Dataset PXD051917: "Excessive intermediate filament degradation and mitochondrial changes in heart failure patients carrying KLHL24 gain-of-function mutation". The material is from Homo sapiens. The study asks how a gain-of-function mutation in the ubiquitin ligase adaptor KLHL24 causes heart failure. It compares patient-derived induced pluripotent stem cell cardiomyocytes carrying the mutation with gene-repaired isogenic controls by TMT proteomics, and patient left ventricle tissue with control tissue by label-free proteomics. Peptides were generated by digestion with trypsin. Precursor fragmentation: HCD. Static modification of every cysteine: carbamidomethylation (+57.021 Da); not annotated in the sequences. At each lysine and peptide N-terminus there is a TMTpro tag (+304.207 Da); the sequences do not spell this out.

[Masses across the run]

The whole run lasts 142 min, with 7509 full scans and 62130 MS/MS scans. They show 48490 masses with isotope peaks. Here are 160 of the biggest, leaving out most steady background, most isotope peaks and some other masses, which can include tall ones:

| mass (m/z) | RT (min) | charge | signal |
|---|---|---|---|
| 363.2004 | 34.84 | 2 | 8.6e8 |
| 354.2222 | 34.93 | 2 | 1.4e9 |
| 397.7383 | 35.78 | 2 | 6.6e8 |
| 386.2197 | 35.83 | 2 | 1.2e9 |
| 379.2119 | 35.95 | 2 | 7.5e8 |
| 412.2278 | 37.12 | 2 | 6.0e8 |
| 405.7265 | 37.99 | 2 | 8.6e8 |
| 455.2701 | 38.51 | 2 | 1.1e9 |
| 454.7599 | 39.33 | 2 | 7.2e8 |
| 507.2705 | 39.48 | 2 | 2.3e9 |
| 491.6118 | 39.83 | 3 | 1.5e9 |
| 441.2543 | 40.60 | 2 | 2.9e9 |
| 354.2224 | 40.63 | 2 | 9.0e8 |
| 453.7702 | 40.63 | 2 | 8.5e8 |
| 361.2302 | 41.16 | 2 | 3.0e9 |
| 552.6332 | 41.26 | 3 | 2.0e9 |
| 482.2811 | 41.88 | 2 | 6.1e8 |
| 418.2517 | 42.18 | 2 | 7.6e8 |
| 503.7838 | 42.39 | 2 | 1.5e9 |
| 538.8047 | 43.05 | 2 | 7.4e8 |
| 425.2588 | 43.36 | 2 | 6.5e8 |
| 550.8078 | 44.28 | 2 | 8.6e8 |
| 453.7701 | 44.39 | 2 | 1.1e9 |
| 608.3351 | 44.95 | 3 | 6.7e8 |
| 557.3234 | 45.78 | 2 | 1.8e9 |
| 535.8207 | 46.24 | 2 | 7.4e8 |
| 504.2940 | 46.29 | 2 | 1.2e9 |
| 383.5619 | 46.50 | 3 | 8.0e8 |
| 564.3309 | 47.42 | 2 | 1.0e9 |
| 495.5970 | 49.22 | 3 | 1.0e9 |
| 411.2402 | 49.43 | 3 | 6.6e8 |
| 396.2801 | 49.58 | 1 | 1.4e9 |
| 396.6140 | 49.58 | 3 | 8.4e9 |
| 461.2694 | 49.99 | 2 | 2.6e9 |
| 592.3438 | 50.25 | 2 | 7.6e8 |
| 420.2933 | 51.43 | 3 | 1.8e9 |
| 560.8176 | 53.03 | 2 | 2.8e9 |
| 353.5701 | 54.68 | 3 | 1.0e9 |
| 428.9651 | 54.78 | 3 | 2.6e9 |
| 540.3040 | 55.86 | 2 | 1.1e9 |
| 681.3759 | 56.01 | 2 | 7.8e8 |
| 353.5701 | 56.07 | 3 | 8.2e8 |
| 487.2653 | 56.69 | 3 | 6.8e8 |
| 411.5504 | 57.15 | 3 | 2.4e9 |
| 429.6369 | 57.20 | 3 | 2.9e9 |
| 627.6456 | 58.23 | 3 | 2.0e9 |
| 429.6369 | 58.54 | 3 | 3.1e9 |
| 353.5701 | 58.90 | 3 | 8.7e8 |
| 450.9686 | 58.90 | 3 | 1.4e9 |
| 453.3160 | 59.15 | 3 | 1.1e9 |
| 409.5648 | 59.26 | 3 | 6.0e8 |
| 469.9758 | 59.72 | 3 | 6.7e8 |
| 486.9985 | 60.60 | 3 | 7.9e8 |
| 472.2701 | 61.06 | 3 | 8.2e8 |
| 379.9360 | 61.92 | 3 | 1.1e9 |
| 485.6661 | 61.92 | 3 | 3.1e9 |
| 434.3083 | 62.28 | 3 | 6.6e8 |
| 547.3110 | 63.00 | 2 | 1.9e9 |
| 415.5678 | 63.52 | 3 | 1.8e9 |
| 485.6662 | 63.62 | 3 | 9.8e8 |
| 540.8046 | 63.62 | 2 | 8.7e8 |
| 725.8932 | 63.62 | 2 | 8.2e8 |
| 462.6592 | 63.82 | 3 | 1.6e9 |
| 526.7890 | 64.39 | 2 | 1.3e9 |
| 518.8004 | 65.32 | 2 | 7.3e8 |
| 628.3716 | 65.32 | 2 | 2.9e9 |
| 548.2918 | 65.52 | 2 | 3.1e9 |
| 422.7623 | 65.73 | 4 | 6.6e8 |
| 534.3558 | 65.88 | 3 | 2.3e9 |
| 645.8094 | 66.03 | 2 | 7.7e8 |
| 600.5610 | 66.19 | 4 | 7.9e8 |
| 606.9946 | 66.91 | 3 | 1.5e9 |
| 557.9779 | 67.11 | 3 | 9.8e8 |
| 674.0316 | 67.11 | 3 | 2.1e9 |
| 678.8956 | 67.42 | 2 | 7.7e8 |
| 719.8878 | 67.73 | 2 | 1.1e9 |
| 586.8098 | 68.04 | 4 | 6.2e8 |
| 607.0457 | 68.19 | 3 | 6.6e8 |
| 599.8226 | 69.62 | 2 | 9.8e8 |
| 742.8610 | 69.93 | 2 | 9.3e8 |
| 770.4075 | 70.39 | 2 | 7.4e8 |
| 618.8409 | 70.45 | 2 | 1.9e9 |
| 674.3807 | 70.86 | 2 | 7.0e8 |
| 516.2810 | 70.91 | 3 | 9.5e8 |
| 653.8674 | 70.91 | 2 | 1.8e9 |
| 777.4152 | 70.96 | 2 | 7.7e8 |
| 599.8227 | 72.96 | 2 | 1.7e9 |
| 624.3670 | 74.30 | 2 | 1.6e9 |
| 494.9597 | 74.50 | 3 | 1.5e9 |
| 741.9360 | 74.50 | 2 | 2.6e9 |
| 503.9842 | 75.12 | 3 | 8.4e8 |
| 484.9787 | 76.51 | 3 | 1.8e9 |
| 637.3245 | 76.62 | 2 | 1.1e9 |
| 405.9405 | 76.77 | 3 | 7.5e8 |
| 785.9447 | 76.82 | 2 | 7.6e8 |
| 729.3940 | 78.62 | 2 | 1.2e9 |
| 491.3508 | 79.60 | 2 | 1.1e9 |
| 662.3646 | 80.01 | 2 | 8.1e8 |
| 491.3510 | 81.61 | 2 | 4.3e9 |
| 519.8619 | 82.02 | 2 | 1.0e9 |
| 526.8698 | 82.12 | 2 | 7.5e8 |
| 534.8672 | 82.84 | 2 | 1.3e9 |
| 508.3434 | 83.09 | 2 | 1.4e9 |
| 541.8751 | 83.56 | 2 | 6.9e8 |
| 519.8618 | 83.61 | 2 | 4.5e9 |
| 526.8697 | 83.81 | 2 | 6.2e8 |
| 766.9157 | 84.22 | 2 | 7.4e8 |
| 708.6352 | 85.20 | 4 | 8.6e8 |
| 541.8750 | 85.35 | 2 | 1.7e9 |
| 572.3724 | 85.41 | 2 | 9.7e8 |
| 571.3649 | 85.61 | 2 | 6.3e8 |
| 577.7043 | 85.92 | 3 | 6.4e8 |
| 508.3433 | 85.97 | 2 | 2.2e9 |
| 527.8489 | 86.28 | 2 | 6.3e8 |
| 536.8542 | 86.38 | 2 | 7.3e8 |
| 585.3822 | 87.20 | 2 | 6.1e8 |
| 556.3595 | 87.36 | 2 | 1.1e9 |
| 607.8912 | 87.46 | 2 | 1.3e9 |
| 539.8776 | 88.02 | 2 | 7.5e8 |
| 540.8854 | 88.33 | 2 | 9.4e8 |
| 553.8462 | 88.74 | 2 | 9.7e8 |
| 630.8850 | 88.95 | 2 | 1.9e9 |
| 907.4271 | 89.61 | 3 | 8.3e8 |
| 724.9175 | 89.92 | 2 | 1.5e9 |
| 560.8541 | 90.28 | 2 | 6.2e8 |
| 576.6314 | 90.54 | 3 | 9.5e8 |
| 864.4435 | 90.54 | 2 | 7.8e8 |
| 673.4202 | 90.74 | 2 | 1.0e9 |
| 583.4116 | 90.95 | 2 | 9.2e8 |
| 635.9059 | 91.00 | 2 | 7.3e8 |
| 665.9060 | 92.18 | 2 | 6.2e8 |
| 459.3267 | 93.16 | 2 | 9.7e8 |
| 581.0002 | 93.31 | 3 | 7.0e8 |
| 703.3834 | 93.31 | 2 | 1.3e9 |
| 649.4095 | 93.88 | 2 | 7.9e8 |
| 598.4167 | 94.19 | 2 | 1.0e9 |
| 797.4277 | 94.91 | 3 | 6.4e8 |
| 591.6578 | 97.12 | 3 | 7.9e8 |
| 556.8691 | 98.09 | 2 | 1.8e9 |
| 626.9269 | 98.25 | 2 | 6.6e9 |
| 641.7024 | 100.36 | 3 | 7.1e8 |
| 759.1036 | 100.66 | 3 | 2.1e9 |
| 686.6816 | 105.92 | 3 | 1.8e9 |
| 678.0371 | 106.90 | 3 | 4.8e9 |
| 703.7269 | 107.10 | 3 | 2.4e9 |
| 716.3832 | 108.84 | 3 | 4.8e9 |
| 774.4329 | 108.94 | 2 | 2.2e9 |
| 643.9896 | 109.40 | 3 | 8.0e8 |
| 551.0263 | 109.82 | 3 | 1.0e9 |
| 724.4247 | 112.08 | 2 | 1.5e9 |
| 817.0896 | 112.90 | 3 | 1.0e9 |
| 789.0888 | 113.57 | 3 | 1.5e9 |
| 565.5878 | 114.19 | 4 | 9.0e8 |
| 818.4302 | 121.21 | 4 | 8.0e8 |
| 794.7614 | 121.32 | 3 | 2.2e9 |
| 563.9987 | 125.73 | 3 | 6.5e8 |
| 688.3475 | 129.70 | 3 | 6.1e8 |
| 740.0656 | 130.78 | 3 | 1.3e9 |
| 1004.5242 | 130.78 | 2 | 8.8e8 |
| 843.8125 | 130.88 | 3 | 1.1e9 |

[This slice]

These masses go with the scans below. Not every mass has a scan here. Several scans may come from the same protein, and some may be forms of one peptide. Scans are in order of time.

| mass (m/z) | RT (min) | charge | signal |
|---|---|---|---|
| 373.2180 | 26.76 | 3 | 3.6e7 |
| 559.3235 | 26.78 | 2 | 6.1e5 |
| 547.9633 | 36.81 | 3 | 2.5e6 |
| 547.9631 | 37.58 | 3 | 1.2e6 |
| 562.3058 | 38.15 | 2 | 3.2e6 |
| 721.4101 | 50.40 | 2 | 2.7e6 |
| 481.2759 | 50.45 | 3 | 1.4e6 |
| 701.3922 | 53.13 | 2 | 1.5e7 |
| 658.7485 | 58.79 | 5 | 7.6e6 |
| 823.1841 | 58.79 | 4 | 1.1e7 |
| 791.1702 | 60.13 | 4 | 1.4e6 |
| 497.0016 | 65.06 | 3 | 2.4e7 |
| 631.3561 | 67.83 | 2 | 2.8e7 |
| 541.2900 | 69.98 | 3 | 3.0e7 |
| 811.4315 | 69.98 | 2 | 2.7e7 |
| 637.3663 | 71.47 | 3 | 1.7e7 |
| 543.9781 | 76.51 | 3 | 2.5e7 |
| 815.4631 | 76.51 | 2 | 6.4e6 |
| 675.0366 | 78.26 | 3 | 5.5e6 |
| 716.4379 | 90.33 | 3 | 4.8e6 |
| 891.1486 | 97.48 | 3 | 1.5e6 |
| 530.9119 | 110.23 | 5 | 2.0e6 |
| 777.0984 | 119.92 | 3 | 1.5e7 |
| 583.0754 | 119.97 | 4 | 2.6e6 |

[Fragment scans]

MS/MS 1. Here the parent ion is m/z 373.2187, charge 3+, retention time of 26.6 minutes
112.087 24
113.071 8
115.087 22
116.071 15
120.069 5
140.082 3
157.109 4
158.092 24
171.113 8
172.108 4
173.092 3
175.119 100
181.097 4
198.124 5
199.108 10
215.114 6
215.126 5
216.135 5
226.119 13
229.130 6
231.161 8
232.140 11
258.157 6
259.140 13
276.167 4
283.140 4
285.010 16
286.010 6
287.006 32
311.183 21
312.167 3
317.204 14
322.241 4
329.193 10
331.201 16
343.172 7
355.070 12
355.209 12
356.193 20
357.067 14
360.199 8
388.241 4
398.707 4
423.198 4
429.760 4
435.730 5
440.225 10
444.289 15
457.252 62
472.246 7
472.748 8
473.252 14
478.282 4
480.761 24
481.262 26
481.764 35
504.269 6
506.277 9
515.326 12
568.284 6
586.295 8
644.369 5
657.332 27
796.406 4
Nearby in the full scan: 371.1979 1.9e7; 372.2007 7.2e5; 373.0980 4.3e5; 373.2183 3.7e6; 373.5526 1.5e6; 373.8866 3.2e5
Shortlist: {"RAEPQGR": 0.99}
Source protein: Telomerase RNA component interacting RNase (TRIR, Q9BQ61)
Peaks accounted for: y1 at 175.12, y4 at 457.25, y6 at 657.33, R-NH3 immonium at 112.09, y1-NH3 at 158.09, b3²⁺ at 331.20, b2-NH3 at 515.33, y2 at 232.14, y4-NH3 at 440.23, b1²⁺ at 231.16, y5 at 586.30, y3 at 360.20, y3-NH3 at 343.17, y5-H2O at 568.28, y4²⁺ at 229.13, y2-NH3 at 215.11, b3-NH3 at 644.37, PQG internal at 283.14, y1-H2O at 157.11

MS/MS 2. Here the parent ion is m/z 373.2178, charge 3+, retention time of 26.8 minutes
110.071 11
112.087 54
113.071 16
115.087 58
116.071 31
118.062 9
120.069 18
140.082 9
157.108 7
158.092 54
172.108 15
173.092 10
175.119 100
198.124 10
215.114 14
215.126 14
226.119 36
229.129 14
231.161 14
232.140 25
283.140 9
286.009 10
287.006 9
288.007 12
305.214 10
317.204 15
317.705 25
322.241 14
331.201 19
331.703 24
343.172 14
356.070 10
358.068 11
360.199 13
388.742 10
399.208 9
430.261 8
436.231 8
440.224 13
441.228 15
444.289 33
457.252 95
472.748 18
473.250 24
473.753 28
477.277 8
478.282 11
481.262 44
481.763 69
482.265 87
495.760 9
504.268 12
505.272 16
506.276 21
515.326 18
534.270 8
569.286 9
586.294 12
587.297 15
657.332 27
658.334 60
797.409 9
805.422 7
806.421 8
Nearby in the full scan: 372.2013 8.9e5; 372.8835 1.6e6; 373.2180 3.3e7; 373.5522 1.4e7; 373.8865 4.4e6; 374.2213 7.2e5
Same precursor as scan 1 and at about the same time. Recurring here: that scan's b3²⁺, y1, y2, y3, y4, y4²⁺, y5 and y6.
Shortlist: {"RAEPQGR": 0.99}
Source protein: Telomerase RNA component interacting RNase (TRIR, Q9BQ61)
Peaks accounted for: y1 at 175.12, y4 at 457.25, R-NH3 immonium at 112.09, y1-NH3 at 158.09, y6 at 657.33, y2 at 232.14, b3²⁺ at 331.20, b2-NH3 at 515.33, y3-NH3 at 343.17, y2-NH3 at 215.11, b1²⁺ at 231.16, y4²⁺ at 229.13, y3 at 360.20, y4-NH3 at 440.22, y5 at 586.29, whole tag at 305.21, PQG internal at 283.14, y1-H2O at 157.11

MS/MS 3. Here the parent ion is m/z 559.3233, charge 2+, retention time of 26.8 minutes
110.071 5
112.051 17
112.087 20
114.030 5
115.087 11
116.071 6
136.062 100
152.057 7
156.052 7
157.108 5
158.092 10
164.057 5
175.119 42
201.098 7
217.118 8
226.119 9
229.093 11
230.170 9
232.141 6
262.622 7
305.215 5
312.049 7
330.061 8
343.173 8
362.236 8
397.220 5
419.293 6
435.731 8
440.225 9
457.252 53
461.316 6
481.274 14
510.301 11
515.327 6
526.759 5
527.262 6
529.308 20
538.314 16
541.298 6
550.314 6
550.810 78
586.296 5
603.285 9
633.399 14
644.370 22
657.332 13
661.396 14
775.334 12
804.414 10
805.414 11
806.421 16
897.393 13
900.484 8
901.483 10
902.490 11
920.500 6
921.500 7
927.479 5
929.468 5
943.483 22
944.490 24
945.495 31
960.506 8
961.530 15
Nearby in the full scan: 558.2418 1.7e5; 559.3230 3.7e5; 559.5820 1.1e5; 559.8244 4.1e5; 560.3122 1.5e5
The same neutral mass as scan 2, at another charge and at about the same time. The peaks in common include that scan's y1, y2, y4, y5 and y6.
Shortlist: {"RAEPQGR": 0.95}
Source protein: Telomerase RNA component interacting RNase (TRIR, Q9BQ61)
Peaks accounted for: p-NH3²⁺ at 550.81, y4 at 457.25, y1 at 175.12, b3-NH3 at 644.37, R-NH3 immonium at 112.09, a3 at 633.40, b3 at 661.40, y6 at 657.33, y1-NH3 at 158.09, y4-NH3 at 440.23, y3-NH3 at 343.17, b1 at 461.32, p-H2O²⁺ at 550.31, b2-NH3 at 515.33, y2 at 232.14, y1-H2O at 157.11, whole tag at 305.22, y5 at 586.30

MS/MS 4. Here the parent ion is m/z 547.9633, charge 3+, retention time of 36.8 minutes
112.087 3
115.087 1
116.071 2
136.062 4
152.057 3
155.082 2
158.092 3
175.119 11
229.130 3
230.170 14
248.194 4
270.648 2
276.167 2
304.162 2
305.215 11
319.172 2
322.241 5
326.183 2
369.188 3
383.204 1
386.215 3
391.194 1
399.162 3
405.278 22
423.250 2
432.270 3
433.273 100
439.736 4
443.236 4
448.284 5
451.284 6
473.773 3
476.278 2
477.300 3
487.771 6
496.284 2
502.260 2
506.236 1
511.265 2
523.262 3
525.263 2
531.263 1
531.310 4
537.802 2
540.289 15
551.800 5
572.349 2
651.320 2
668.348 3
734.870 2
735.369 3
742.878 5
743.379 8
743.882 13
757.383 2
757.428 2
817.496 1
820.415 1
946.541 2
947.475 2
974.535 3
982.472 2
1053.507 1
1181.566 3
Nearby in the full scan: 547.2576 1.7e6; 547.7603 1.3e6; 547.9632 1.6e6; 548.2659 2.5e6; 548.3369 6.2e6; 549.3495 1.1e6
Shortlist: {"RGAAGGAEQPGPGGR": 0.99}
Source protein: Ethanolamine-phosphate cytidylyltransferase (PCYT2, Q99447)
Peaks accounted for: y6 at 540.29, y1 at 175.12, whole tag at 305.22, b8²⁺ at 487.77, b9²⁺ at 551.80, y5 at 443.24, b8 at 974.54, y14 at 1181.57, y4 at 386.22, y1-NH3 at 158.09, R-NH3 immonium at 112.09, y4-NH3 at 369.19, y6-NH3 at 523.26, y7 at 668.35, a8 at 946.54, y7-NH3 at 651.32, b6-NH3 at 757.43, y11 at 982.47, b3-NH3 at 572.35, y6²⁺ at 270.65, b7²⁺ at 423.25, y12 at 1053.51

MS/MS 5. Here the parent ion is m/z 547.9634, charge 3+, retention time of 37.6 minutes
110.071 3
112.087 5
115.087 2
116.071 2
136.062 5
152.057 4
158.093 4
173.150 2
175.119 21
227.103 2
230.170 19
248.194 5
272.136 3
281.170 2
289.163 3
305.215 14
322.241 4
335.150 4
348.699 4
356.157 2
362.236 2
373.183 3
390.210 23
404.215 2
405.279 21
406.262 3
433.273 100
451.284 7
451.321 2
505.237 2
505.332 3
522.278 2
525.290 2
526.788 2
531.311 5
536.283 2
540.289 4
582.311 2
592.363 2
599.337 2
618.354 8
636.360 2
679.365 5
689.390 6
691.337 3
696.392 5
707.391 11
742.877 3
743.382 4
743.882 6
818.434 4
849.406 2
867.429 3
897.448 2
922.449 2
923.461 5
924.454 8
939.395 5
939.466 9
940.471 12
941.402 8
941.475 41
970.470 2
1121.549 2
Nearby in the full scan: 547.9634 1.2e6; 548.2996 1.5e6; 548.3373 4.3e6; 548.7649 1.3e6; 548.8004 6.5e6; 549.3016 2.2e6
Shortlist: {"GAAGGAEQPGPGGRR": 0.99}
Source protein: Ethanolamine-phosphate cytidylyltransferase (PCYT2, Q99447)
Peaks accounted for: b2 at 433.27, y1 at 175.12, a2 at 405.28, whole tag at 305.22, b5 at 618.35, b6 at 689.39, y7-NH3 at 679.37, R-NH3 immonium at 112.09, y7 at 696.39, b7 at 818.43, y7²⁺ at 348.70, y1-NH3 at 158.09, PGPGGR internal at 522.28, y6-NH3 at 582.31, y8-NH3²⁺ at 404.22, b1 at 362.24, y12-NH3 at 1121.55, y5-NH3 at 525.29, y6 at 599.34
Further peaks fit a co-eluting peptide: TVSDTNR, charge 2, m/z 548.80; its peaks: y2 at 289.16, y3 at 390.21, y4 at 505.24, b2 at 505.33, b3 at 592.36, y6 at 691.34, b4 at 707.39

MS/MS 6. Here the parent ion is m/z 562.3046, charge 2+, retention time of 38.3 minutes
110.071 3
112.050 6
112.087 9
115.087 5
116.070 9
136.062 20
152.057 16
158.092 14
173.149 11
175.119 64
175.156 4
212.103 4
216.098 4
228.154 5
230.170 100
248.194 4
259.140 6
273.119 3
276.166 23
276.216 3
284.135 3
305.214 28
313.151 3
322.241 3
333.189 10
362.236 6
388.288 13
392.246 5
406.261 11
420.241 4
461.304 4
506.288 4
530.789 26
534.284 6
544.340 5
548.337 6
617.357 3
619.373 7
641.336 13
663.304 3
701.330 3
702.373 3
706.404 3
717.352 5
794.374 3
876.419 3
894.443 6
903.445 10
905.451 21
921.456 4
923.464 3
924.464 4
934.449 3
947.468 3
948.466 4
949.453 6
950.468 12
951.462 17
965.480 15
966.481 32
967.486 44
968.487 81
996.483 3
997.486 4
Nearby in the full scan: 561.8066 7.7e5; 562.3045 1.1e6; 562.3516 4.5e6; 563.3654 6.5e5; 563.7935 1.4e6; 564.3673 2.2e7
Shortlist: {"GVSASQDR": 0.90}
Source protein: Ankyrin repeat and KH domain-containing protein 1 (ANKHD1, Q8IWZ3)
Peaks accounted for: y1 at 175.12, whole tag at 305.21, y1-NH3 at 158.09, R-NH3 immonium at 112.09, b4 at 619.37, b1 at 362.24, b3 at 548.34, b2 at 461.30, y6 at 663.30, y2-NH3 at 273.12, b5 at 706.40

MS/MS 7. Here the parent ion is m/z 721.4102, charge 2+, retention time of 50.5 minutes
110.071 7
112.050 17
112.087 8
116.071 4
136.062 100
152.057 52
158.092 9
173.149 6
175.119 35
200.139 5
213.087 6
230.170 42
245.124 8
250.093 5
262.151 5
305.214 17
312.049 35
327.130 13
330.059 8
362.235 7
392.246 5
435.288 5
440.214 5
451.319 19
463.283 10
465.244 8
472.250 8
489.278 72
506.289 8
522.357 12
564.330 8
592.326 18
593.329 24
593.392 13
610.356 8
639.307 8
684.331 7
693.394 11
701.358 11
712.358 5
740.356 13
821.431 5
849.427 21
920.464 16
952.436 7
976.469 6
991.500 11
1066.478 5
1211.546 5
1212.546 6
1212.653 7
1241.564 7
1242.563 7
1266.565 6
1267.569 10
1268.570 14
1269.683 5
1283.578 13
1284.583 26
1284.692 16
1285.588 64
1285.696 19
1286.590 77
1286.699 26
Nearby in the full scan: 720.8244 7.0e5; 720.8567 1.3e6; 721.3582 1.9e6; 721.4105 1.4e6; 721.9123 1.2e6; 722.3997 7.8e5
Shortlist: {"GTEQEAAK": 0.90}
Source protein: Thyroid hormone receptor-associated protein 3 (THRAP3, Q9Y2W1)
Peaks accounted for: b5 at 849.43, y1 at 451.32, b3 at 592.33, whole tag at 305.21, b6 at 920.46, y3 at 593.39, y2 at 522.36, b7 at 991.50, b2 at 463.28, a3 at 564.33, b1 at 362.24, a5 at 821.43, a2 at 435.29
Further peaks fit a co-eluting peptide: CSSTPDNLSR, charge 2, m/z 720.86; its peaks: y1 at 175.12, y2 at 262.15, y4 at 489.28, b3 at 639.31, y6 at 701.36, b4 at 740.36, b6 at 952.44, y9 at 976.47, b7 at 1066.48

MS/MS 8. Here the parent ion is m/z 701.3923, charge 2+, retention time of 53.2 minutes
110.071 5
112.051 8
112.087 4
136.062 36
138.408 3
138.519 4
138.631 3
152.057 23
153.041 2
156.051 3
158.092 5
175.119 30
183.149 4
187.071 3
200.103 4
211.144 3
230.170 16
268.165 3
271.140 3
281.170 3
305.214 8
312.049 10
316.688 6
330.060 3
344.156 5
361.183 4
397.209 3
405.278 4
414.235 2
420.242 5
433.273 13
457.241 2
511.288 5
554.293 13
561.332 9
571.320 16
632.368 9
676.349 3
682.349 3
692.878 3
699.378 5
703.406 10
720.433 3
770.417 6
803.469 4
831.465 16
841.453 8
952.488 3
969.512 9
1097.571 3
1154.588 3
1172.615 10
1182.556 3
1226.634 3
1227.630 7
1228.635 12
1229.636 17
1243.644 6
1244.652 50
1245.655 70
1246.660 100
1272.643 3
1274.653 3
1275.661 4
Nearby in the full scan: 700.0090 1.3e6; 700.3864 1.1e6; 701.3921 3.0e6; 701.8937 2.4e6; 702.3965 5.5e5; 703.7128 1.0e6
Shortlist: {"QQAAQPLGER": 0.99}
Source protein: Ethanolamine-phosphate cytidylyltransferase (PCYT2, Q99447)
Peaks accounted for: y1 at 175.12, y5 at 571.32, b5 at 831.47, y5-NH3 at 554.29, b1 at 433.27, b4 at 703.41, b2 at 561.33, y9 at 969.51, b3 at 632.37, y8 at 841.45, whole tag at 305.21, y7 at 770.42, y1-NH3 at 158.09, y3-NH3 at 344.16, y6 at 699.38, a1 at 405.28, R-NH3 immonium at 112.09, a5 at 803.47, y3 at 361.18, PLGE internal at 397.21, y9-NH3 at 952.49, y6-NH3 at 682.35, p-NH3²⁺ at 692.88, PLG internal at 268.17, QAA internal at 271.14, y4-NH3 at 457.24

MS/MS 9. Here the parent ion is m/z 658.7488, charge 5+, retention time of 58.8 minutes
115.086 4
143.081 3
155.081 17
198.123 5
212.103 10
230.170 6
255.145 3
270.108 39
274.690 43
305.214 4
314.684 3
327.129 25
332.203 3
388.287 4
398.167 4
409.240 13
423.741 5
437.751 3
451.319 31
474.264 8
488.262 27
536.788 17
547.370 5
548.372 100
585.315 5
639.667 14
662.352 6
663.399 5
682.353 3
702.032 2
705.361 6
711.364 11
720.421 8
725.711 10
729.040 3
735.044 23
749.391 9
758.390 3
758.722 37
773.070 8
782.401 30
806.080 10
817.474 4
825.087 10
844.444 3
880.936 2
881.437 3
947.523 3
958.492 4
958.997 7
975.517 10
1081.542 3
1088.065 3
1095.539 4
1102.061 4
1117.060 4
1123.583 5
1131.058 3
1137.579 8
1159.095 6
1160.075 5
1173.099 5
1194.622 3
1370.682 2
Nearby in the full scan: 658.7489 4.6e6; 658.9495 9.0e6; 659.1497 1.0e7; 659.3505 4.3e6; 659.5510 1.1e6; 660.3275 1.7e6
Shortlist: {"QRQEEPPPGPQRPDQSAAAAGPGDPK": 0.99}
Source protein: Telomerase RNA component interacting RNase (TRIR, Q9BQ61)
Peaks accounted for: y2 at 548.37, y2²⁺ at 274.69, PGD internal at 270.11, b18³⁺ at 758.72, y1 at 451.32, b19³⁺ at 782.40, b5²⁺ at 488.26, GPGD internal at 327.13, b17³⁺ at 735.04, PG internal at 155.08, b6²⁺ at 536.79, b14³⁺ at 639.67, y5²⁺ at 409.24, b16³⁺ at 711.36, b21³⁺ at 825.09, b20³⁺ at 806.08, b5 at 975.52, GPG internal at 212.10, y4 at 720.42, b18²⁺ at 1137.58, b14²⁺ at 959.00, b9²⁺ at 662.35, b19²⁺ at 1173.10, b7²⁺ at 585.32, b4²⁺ at 423.74, y3 at 663.40, b5-NH3 at 958.49, whole tag at 305.21, AA-CO internal at 115.09, b17²⁺ at 1102.06, y5 at 817.47, b15³⁺ at 682.35, AA internal at 143.08, b12-NH3²⁺ at 844.44, y3²⁺ at 332.20, a5 at 947.52, y6²⁺ at 437.75

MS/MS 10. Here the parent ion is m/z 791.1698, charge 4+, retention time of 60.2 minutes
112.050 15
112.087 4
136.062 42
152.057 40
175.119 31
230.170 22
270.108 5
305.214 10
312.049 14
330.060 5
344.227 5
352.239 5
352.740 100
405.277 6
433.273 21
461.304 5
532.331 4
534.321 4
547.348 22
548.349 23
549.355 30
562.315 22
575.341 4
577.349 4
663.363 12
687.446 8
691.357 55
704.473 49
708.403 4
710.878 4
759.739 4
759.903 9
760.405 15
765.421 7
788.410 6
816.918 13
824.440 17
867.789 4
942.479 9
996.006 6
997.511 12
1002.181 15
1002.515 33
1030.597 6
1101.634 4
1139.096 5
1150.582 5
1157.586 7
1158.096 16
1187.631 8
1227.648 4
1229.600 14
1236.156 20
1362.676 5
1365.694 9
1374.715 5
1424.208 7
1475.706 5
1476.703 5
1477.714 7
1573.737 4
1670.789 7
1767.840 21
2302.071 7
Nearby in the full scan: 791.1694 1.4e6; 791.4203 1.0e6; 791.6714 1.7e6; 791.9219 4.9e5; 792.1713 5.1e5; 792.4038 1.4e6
Shortlist: {"QEEPPPGPQRPDQSAAAAGPGDPKR": 0.90}
Source protein: Telomerase RNA component interacting RNase (TRIR, Q9BQ61)
Peaks accounted for: y3²⁺ at 352.74, b3 at 691.36, y3 at 704.47, y1 at 175.12, b2 at 562.32, b1 at 433.27, y22²⁺ at 1236.16, y22³⁺ at 824.44, b22²⁺ at 1229.60, b12²⁺ at 816.92, a3 at 663.36, whole tag at 305.21, y21²⁺ at 1187.63, y3-NH3 at 687.45, y13²⁺ at 765.42, y7 at 1030.60, b4 at 788.41, a1 at 405.28, y20²⁺ at 1139.10, y3-NH3²⁺ at 344.23, PGD internal at 270.11, b10²⁺ at 710.88, R-NH3 immonium at 112.09, a2 at 534.32, y20³⁺ at 759.74, y8 at 1101.63, y22-NH3²⁺ at 1227.65

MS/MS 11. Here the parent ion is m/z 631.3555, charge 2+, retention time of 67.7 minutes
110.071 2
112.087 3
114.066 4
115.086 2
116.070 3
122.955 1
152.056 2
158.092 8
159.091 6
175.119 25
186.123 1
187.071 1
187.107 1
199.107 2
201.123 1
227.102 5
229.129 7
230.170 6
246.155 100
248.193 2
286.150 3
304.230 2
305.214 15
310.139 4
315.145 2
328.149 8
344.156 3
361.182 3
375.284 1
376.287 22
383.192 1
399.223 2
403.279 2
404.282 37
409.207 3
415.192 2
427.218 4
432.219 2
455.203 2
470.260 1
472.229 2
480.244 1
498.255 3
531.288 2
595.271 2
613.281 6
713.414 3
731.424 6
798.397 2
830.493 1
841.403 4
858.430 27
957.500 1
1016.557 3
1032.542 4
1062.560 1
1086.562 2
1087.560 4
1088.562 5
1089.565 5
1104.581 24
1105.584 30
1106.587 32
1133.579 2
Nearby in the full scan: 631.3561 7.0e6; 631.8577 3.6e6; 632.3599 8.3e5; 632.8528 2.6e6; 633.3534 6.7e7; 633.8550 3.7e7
Shortlist: {"VPETVADAR": 0.99}
Source protein: Adrenodoxin, mitochondrial (FDX1, P10109)
Peaks accounted for: y2 at 246.16, b1 at 404.28, y8 at 858.43, y1 at 175.12, a1 at 376.29, whole tag at 305.21, y1-NH3 at 158.09, PET internal at 328.15, y2-NH3 at 229.13, b4 at 731.42, PETVAD internal at 613.28, PE internal at 227.10, PET-H2O internal at 310.14, PETV internal at 427.22, y8-NH3 at 841.40, b7 at 1016.56, b4-H2O at 713.41, R-NH3 immonium at 112.09, y3-NH3 at 344.16, y3 at 361.18, PETVA internal at 498.26, y4-NH3 at 415.19, y4 at 432.22, PE-CO internal at 199.11, y5 at 531.29, TV internal at 201.12, AD internal at 187.07, b5 at 830.49

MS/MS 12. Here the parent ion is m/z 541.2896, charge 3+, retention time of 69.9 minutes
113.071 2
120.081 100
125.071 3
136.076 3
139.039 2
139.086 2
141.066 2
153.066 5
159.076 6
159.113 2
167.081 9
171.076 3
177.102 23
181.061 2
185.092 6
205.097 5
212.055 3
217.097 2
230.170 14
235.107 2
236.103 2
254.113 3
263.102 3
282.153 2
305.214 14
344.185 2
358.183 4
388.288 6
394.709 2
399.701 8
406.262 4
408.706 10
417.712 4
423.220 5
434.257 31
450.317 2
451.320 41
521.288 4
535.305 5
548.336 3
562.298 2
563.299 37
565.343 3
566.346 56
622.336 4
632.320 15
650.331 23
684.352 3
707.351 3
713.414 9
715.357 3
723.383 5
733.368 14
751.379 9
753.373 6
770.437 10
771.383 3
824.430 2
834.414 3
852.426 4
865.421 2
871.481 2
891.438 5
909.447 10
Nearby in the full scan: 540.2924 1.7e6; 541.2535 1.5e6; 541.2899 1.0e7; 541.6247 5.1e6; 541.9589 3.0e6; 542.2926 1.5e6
Shortlist: {"EESTTGFDK": 0.99}
Source protein: Thyroid hormone receptor-associated protein 3 (THRAP3, Q9Y2W1)
Peaks accounted for: F immonium at 120.08, y2 at 566.35, y1 at 451.32, b2 at 563.30, b1 at 434.26, b3 at 650.33, GF-CO internal at 177.10, b3-H2O at 632.32, whole tag at 305.21, b4-H2O at 733.37, y4 at 770.44, b6 at 909.45, b4 at 751.38, y3 at 713.41, TG internal at 159.08, a2 at 535.31, GF internal at 205.10, b6-H2O at 891.44, a4 at 723.38, a3 at 622.34, b5 at 852.43, a1 at 406.26, FD internal at 263.10, b5-H2O at 834.41, y2-H2O at 548.34, FD-CO internal at 235.11, a5 at 824.43, y5 at 871.48, TG-H2O internal at 141.07

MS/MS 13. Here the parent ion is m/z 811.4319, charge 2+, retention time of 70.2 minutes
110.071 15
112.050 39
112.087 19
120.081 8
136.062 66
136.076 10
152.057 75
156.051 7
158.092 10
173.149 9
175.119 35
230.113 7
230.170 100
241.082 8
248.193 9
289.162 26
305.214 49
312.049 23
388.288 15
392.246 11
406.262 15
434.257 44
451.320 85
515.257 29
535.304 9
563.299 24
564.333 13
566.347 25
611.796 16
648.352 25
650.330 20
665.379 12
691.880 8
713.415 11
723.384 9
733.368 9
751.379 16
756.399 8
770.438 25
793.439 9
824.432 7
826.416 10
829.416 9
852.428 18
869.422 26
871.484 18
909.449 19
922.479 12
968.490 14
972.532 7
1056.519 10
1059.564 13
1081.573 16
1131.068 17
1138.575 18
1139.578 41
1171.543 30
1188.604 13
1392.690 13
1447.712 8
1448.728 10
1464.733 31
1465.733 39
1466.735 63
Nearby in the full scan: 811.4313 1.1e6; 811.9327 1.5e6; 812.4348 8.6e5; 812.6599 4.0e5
Same neutral mass as scan 12, at another charge and at about the same time. The peaks in common include scan 12's b4, b5, b6, y1, y2, y3, y4 and y5.
Shortlist: {"EESTTGFDK": 0.99}
Source protein: Thyroid hormone receptor-associated protein 3 (THRAP3, Q9Y2W1)
Peaks accounted for: y1 at 451.32, whole tag at 305.21, b1 at 434.26, b8 at 1171.54, y4 at 770.44, y2 at 566.35, b2 at 563.30, b3 at 650.33, b6 at 909.45, y5 at 871.48, b5 at 852.43, b4 at 751.38, a1 at 406.26, y8 at 1188.60, y7 at 1059.56, y3 at 713.42, b7 at 1056.52, a2 at 535.30, b4-H2O at 733.37, a4 at 723.38, F immonium at 120.08, y6 at 972.53, a5 at 824.43

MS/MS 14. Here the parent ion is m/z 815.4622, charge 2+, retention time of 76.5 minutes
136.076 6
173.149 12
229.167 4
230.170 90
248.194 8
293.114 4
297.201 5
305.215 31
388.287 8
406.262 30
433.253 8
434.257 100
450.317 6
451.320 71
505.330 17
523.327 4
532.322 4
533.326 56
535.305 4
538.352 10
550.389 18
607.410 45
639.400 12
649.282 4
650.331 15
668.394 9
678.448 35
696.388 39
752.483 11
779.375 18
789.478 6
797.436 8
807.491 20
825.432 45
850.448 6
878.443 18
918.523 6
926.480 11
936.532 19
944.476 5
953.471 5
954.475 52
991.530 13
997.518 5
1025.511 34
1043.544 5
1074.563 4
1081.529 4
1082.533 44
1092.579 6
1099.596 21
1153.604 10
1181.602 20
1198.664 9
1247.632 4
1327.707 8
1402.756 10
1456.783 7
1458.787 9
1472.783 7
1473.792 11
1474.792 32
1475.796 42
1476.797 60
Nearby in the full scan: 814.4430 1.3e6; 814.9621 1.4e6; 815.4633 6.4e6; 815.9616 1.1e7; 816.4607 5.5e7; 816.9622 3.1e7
Shortlist: {"TEDEVLTSK": 0.99}
Source protein: Telomerase RNA component interacting RNase (TRIR, Q9BQ61)
Peaks accounted for: y1 at 451.32, whole tag at 305.22, b1 at 406.26, b5 at 878.44, b4 at 779.38, b3 at 650.33, b6 at 991.53, y3 at 639.40, y4 at 752.48, y2 at 538.35, a5 at 850.45, b7 at 1092.58, b2 at 535.31, b7-H2O at 1074.56

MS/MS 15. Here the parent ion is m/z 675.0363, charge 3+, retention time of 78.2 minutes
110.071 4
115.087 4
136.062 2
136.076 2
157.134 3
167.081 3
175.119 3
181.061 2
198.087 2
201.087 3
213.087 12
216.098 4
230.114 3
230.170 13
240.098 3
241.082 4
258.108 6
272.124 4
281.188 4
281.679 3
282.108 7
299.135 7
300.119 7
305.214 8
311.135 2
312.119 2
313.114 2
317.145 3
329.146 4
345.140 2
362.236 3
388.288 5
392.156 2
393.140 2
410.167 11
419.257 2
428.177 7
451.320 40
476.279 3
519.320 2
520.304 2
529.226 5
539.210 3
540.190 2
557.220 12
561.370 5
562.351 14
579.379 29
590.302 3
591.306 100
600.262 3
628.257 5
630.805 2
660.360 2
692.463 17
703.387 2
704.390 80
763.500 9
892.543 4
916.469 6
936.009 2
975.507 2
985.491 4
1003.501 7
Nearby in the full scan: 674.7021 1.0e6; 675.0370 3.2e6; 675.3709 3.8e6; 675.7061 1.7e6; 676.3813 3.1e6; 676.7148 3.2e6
Shortlist: {"GGGDLPN[Deamidated]SQEALQK": 0.98}
Source protein: Putative hydrolase DDAH2 (DDAH2, O95865)
Peaks accounted for: b4 at 591.31, b5 at 704.39, y1 at 451.32, y2 at 579.38, y3 at 692.46, y2-NH3 at 562.35, PN[Deamidated] internal at 213.09, PN[Deamidated]SQE internal at 557.22, y4 at 763.50, whole tag at 305.21, PN[Deamidated]S internal at 300.12, b8 at 1003.50, PN[Deamidated]SQ internal at 428.18, PN[Deamidated]S-H2O internal at 282.11, QE internal at 258.11, b7 at 916.47, PN[Deamidated]SQEA internal at 628.26, y2-H2O at 561.37, b8-H2O at 985.49, QEA internal at 329.15, SQ internal at 216.10, y5 at 892.54, y2-NH3²⁺ at 281.68, QE-CO internal at 230.11, QE-H2O internal at 240.10, b3 at 476.28, EA internal at 201.09, b1 at 362.24, b2 at 419.26, y9²⁺ at 660.36, QEA-H2O internal at 311.14, a8 at 975.51, SQ-H2O internal at 198.09, SQE internal at 345.14

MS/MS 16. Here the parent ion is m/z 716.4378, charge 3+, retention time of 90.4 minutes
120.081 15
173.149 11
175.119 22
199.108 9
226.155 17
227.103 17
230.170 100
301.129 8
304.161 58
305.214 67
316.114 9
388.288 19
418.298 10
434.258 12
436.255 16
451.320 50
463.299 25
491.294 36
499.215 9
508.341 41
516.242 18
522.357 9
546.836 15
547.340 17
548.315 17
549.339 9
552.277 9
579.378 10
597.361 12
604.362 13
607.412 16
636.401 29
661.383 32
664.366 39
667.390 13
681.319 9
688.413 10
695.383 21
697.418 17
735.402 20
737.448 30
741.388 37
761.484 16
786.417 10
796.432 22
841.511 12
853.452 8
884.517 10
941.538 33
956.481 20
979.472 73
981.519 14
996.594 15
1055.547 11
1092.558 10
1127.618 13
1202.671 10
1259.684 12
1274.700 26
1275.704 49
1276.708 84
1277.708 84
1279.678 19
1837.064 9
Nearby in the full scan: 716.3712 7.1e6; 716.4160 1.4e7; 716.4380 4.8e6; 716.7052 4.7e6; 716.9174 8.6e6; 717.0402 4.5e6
Shortlist: {"KGGPGSTLSFVGK": 0.90}
Source protein: Telomerase RNA component interacting RNase (TRIR, Q9BQ61)
Peaks accounted for: whole tag at 305.21, y1 at 451.32, y2 at 508.34, y4-NH3 at 737.45, b6²⁺+i at 547.34, b9²⁺ at 697.42, y3 at 607.41, b6²⁺ at 546.84, F immonium at 120.08, b7²⁺ at 597.36, y5 at 841.51, b9-H2O²⁺ at 688.41

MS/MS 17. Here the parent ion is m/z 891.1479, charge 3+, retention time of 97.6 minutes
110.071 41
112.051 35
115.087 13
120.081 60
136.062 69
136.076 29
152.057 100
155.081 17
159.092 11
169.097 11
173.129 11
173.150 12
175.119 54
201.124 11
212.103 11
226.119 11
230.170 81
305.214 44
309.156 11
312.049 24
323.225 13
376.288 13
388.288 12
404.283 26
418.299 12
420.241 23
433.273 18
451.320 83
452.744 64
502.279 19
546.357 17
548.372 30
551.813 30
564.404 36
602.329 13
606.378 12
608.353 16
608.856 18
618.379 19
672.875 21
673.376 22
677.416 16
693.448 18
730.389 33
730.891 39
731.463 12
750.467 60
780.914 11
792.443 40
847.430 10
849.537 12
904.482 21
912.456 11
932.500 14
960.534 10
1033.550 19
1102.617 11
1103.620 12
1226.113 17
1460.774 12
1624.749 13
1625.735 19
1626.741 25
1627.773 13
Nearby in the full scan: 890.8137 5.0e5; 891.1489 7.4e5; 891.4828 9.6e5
Shortlist: {"DRNVDVVLEDTCTVGEIK picked at isotope +1": 0.99}
Source protein: FAS-associated factor 1 (FAF1, Q9UNN5)
Peaks accounted for: y1 at 451.32, b5²⁺ at 452.74, y4 at 750.47, whole tag at 305.21, b10²⁺+i at 730.89, y2 at 564.40, b10²⁺ at 730.39, b7²⁺ at 551.81, b1 at 420.24, b9²⁺+i at 673.38, b5 at 904.48, b9²⁺ at 672.88, b6²⁺ at 502.28, y3 at 693.45, b8²⁺+i at 608.86, b8²⁺ at 608.35, y5 at 849.54, b7+i at 1103.62, b11²⁺ at 780.91, b7 at 1102.62

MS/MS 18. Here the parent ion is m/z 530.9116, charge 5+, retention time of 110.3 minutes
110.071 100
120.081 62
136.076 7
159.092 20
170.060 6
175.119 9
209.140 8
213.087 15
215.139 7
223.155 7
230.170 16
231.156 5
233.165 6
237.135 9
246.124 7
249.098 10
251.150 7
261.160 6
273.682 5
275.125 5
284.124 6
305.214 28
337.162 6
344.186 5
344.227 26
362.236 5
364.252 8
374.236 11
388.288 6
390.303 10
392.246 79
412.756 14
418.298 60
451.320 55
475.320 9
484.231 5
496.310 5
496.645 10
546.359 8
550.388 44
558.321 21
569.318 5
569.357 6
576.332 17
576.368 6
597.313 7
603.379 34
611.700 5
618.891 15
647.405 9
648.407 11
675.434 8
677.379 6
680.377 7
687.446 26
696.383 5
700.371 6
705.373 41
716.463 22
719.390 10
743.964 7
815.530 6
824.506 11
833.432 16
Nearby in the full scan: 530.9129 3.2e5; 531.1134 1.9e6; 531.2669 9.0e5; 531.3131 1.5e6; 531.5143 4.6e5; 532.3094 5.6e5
Shortlist: {"SPSELFAQHIVTIVHHVK": 0.99}
Source protein: Thyroid hormone receptor-associated protein 3 (THRAP3, Q9Y2W1)
Peaks accounted for: H immonium at 110.07, b1 at 392.25, F immonium at 120.08, y1 at 451.32, y2 at 550.39, b4 at 705.37, whole tag at 305.21, y3 at 687.45, y3²⁺ at 344.23, b3-H2O at 558.32, b3 at 576.33, y8²⁺ at 618.89, y4²⁺ at 412.76, y4 at 824.51, VH internal at 237.14, VH-CO internal at 209.14, y9²⁺ at 675.43, a1 at 364.25, y10²⁺ at 743.96, HI-CO internal at 223.16, HI internal at 251.15, TI internal at 215.14, AQH internal at 337.16, y7²⁺ at 569.36, a4 at 677.38, LF internal at 261.16, LF-CO internal at 233.17, FAQH internal at 484.23, y10³⁺ at 496.31, HH internal at 275.13, y13³⁺ at 611.70

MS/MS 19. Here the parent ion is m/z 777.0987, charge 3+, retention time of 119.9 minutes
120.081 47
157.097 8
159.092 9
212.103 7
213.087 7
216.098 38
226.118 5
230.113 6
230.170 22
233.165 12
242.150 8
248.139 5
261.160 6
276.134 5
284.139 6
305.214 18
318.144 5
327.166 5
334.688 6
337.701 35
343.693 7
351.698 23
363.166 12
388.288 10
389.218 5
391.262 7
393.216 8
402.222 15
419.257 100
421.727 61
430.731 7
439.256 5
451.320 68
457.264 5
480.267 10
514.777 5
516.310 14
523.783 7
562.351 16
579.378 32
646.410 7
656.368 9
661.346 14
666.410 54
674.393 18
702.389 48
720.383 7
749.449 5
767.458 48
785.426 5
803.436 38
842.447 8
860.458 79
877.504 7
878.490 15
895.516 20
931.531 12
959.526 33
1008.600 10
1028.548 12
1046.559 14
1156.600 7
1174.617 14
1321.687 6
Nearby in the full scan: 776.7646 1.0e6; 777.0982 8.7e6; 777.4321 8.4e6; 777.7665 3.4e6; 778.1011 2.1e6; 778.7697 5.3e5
Shortlist: {"NPWTGVSQFLQTSQK": 0.99}
Source protein: Ethanolamine-phosphate cytidylyltransferase (PCYT2, Q99447)
Peaks accounted for: b1 at 419.26, b5 at 860.46, y1 at 451.32, y3 at 666.41, y4 at 767.46, b3 at 702.39, F immonium at 120.08, SQ internal at 216.10, b4 at 803.44, b6 at 959.53, y2 at 579.38, y5 at 895.52, a3 at 674.39, whole tag at 305.21, y2-NH3 at 562.35, y5-NH3 at 878.49, b8 at 1174.62, b7 at 1046.56, b2 at 516.31, FL-CO internal at 233.17, a6 at 931.53, b7-H2O at 1028.55, SQF internal at 363.17, y6 at 1008.60, W immonium at 159.09, b5-H2O at 842.45, LQ internal at 242.15, GV internal at 157.10, a1 at 391.26, y5-H2O at 877.50, QT-H2O internal at 212.10, b8-H2O at 1156.60, PW internal at 284.14, FL internal at 261.16, b9 at 1321.69, QT internal at 230.11, QFL internal at 389.22, y5-H2O²⁺ at 439.26, QF internal at 276.13, b4-H2O at 785.43, y4-H2O at 749.45, QF-CO internal at 248.14

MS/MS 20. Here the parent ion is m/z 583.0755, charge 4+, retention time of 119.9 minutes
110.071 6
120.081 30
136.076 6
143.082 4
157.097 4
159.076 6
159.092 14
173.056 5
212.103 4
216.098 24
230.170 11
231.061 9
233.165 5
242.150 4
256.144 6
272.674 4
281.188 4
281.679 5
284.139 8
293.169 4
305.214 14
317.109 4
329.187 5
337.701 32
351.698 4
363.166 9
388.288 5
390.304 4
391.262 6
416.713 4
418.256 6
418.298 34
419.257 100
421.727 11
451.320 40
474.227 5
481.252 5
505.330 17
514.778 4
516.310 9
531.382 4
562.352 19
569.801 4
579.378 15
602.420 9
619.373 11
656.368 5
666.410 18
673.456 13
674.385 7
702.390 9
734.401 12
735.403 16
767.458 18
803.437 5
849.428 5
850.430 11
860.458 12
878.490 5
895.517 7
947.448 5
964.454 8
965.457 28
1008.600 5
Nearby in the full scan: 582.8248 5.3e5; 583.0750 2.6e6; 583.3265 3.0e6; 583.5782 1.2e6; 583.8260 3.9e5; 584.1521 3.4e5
Same neutral mass as scan 19, in a different charge state and at about the same time. The peaks in common include that scan's b4, b5, y1, y2, y3, y4, y5 and y6.
Shortlist: {"NPWTGVSQFLQTSQK": 0.99}
Source protein: Ethanolamine-phosphate cytidylyltransferase (PCYT2, Q99447)
Peaks accounted for: b1 at 419.26, y1 at 451.32, F immonium at 120.08, SQ internal at 216.10, y2-NH3 at 562.35, y4 at 767.46, y3 at 666.41, y2 at 579.38, W immonium at 159.09, whole tag at 305.21, b5 at 860.46, SQF internal at 363.17, b3 at 702.39, b2 at 516.31, PW internal at 284.14, y5 at 895.52, PW-CO internal at 256.14, a1 at 391.26, TG internal at 159.08, y5-NH3 at 878.49, y2-NH3²⁺ at 281.68, b4 at 803.44, y6 at 1008.60, GV internal at 157.10, LQ internal at 242.15

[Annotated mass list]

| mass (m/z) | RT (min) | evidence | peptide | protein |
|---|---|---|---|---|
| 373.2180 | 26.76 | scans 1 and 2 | RAEPQGR | TRIR |
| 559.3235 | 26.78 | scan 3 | RAEPQGR | TRIR |
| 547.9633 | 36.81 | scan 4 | RGAAGGAEQPGPGGR | PCYT2 |
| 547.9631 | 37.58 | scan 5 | GAAGGAEQPGPGGRR | PCYT2 |
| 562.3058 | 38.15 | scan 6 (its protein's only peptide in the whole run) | GVSASQDR | ANKHD1 (rests on one peptide) |
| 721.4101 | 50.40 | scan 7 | GTEQEAAK | THRAP3 |
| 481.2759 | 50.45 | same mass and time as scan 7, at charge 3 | GTEQEAAK | THRAP3 |
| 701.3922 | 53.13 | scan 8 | QQAAQPLGER | PCYT2 |
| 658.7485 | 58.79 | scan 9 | QRQEEPPPGPQRPDQSAAAAGPGDPK | TRIR |
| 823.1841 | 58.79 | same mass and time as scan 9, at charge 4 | QRQEEPPPGPQRPDQSAAAAGPGDPK | TRIR |
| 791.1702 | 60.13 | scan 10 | QEEPPPGPQRPDQSAAAAGPGDPKR | TRIR |
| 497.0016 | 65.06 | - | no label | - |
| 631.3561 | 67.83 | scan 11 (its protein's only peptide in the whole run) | VPETVADAR | FDX1 (rests on one peptide) |
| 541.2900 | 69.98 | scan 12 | EESTTGFDK | THRAP3 |
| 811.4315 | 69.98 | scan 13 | EESTTGFDK | THRAP3 |
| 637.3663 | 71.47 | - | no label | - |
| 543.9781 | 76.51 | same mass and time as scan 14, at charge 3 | TEDEVLTSK | TRIR |
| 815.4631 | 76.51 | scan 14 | TEDEVLTSK | TRIR |
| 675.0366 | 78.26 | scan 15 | GGGDLPN[Deamidated]SQEALQK | DDAH2 |
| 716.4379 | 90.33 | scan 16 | KGGPGSTLSFVGK | TRIR |
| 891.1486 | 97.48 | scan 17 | DRNVDVVLEDTCTVGEIK picked at isotope +1 | FAF1 |
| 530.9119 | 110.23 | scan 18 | SPSELFAQHIVTIVHHVK | THRAP3 |
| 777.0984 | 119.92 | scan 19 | NPWTGVSQFLQTSQK | PCYT2 |
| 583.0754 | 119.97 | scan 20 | NPWTGVSQFLQTSQK | PCYT2 |

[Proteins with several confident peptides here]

- Scans 1, 2, 3, 9, 10, 14 and 16: 5 peptides of Telomerase RNA component interacting RNase (TRIR, Q9BQ61). These scans cover residues 7-13, 79-118 and 138-146 of its 176 residues.
- Scans 4, 5, 8, 19 and 20: 4 peptides of Ethanolamine-phosphate cytidylyltransferase (PCYT2, Q99447). These scans cover residues 6-21, 185-199 and 376-385 of its 389 residues.
- Scans 7, 12, 13 and 18: 3 peptides of Thyroid hormone receptor-associated protein 3 (THRAP3, Q9Y2W1). These scans cover residues 622-639, 661-668 and 803-811 of its 955 residues.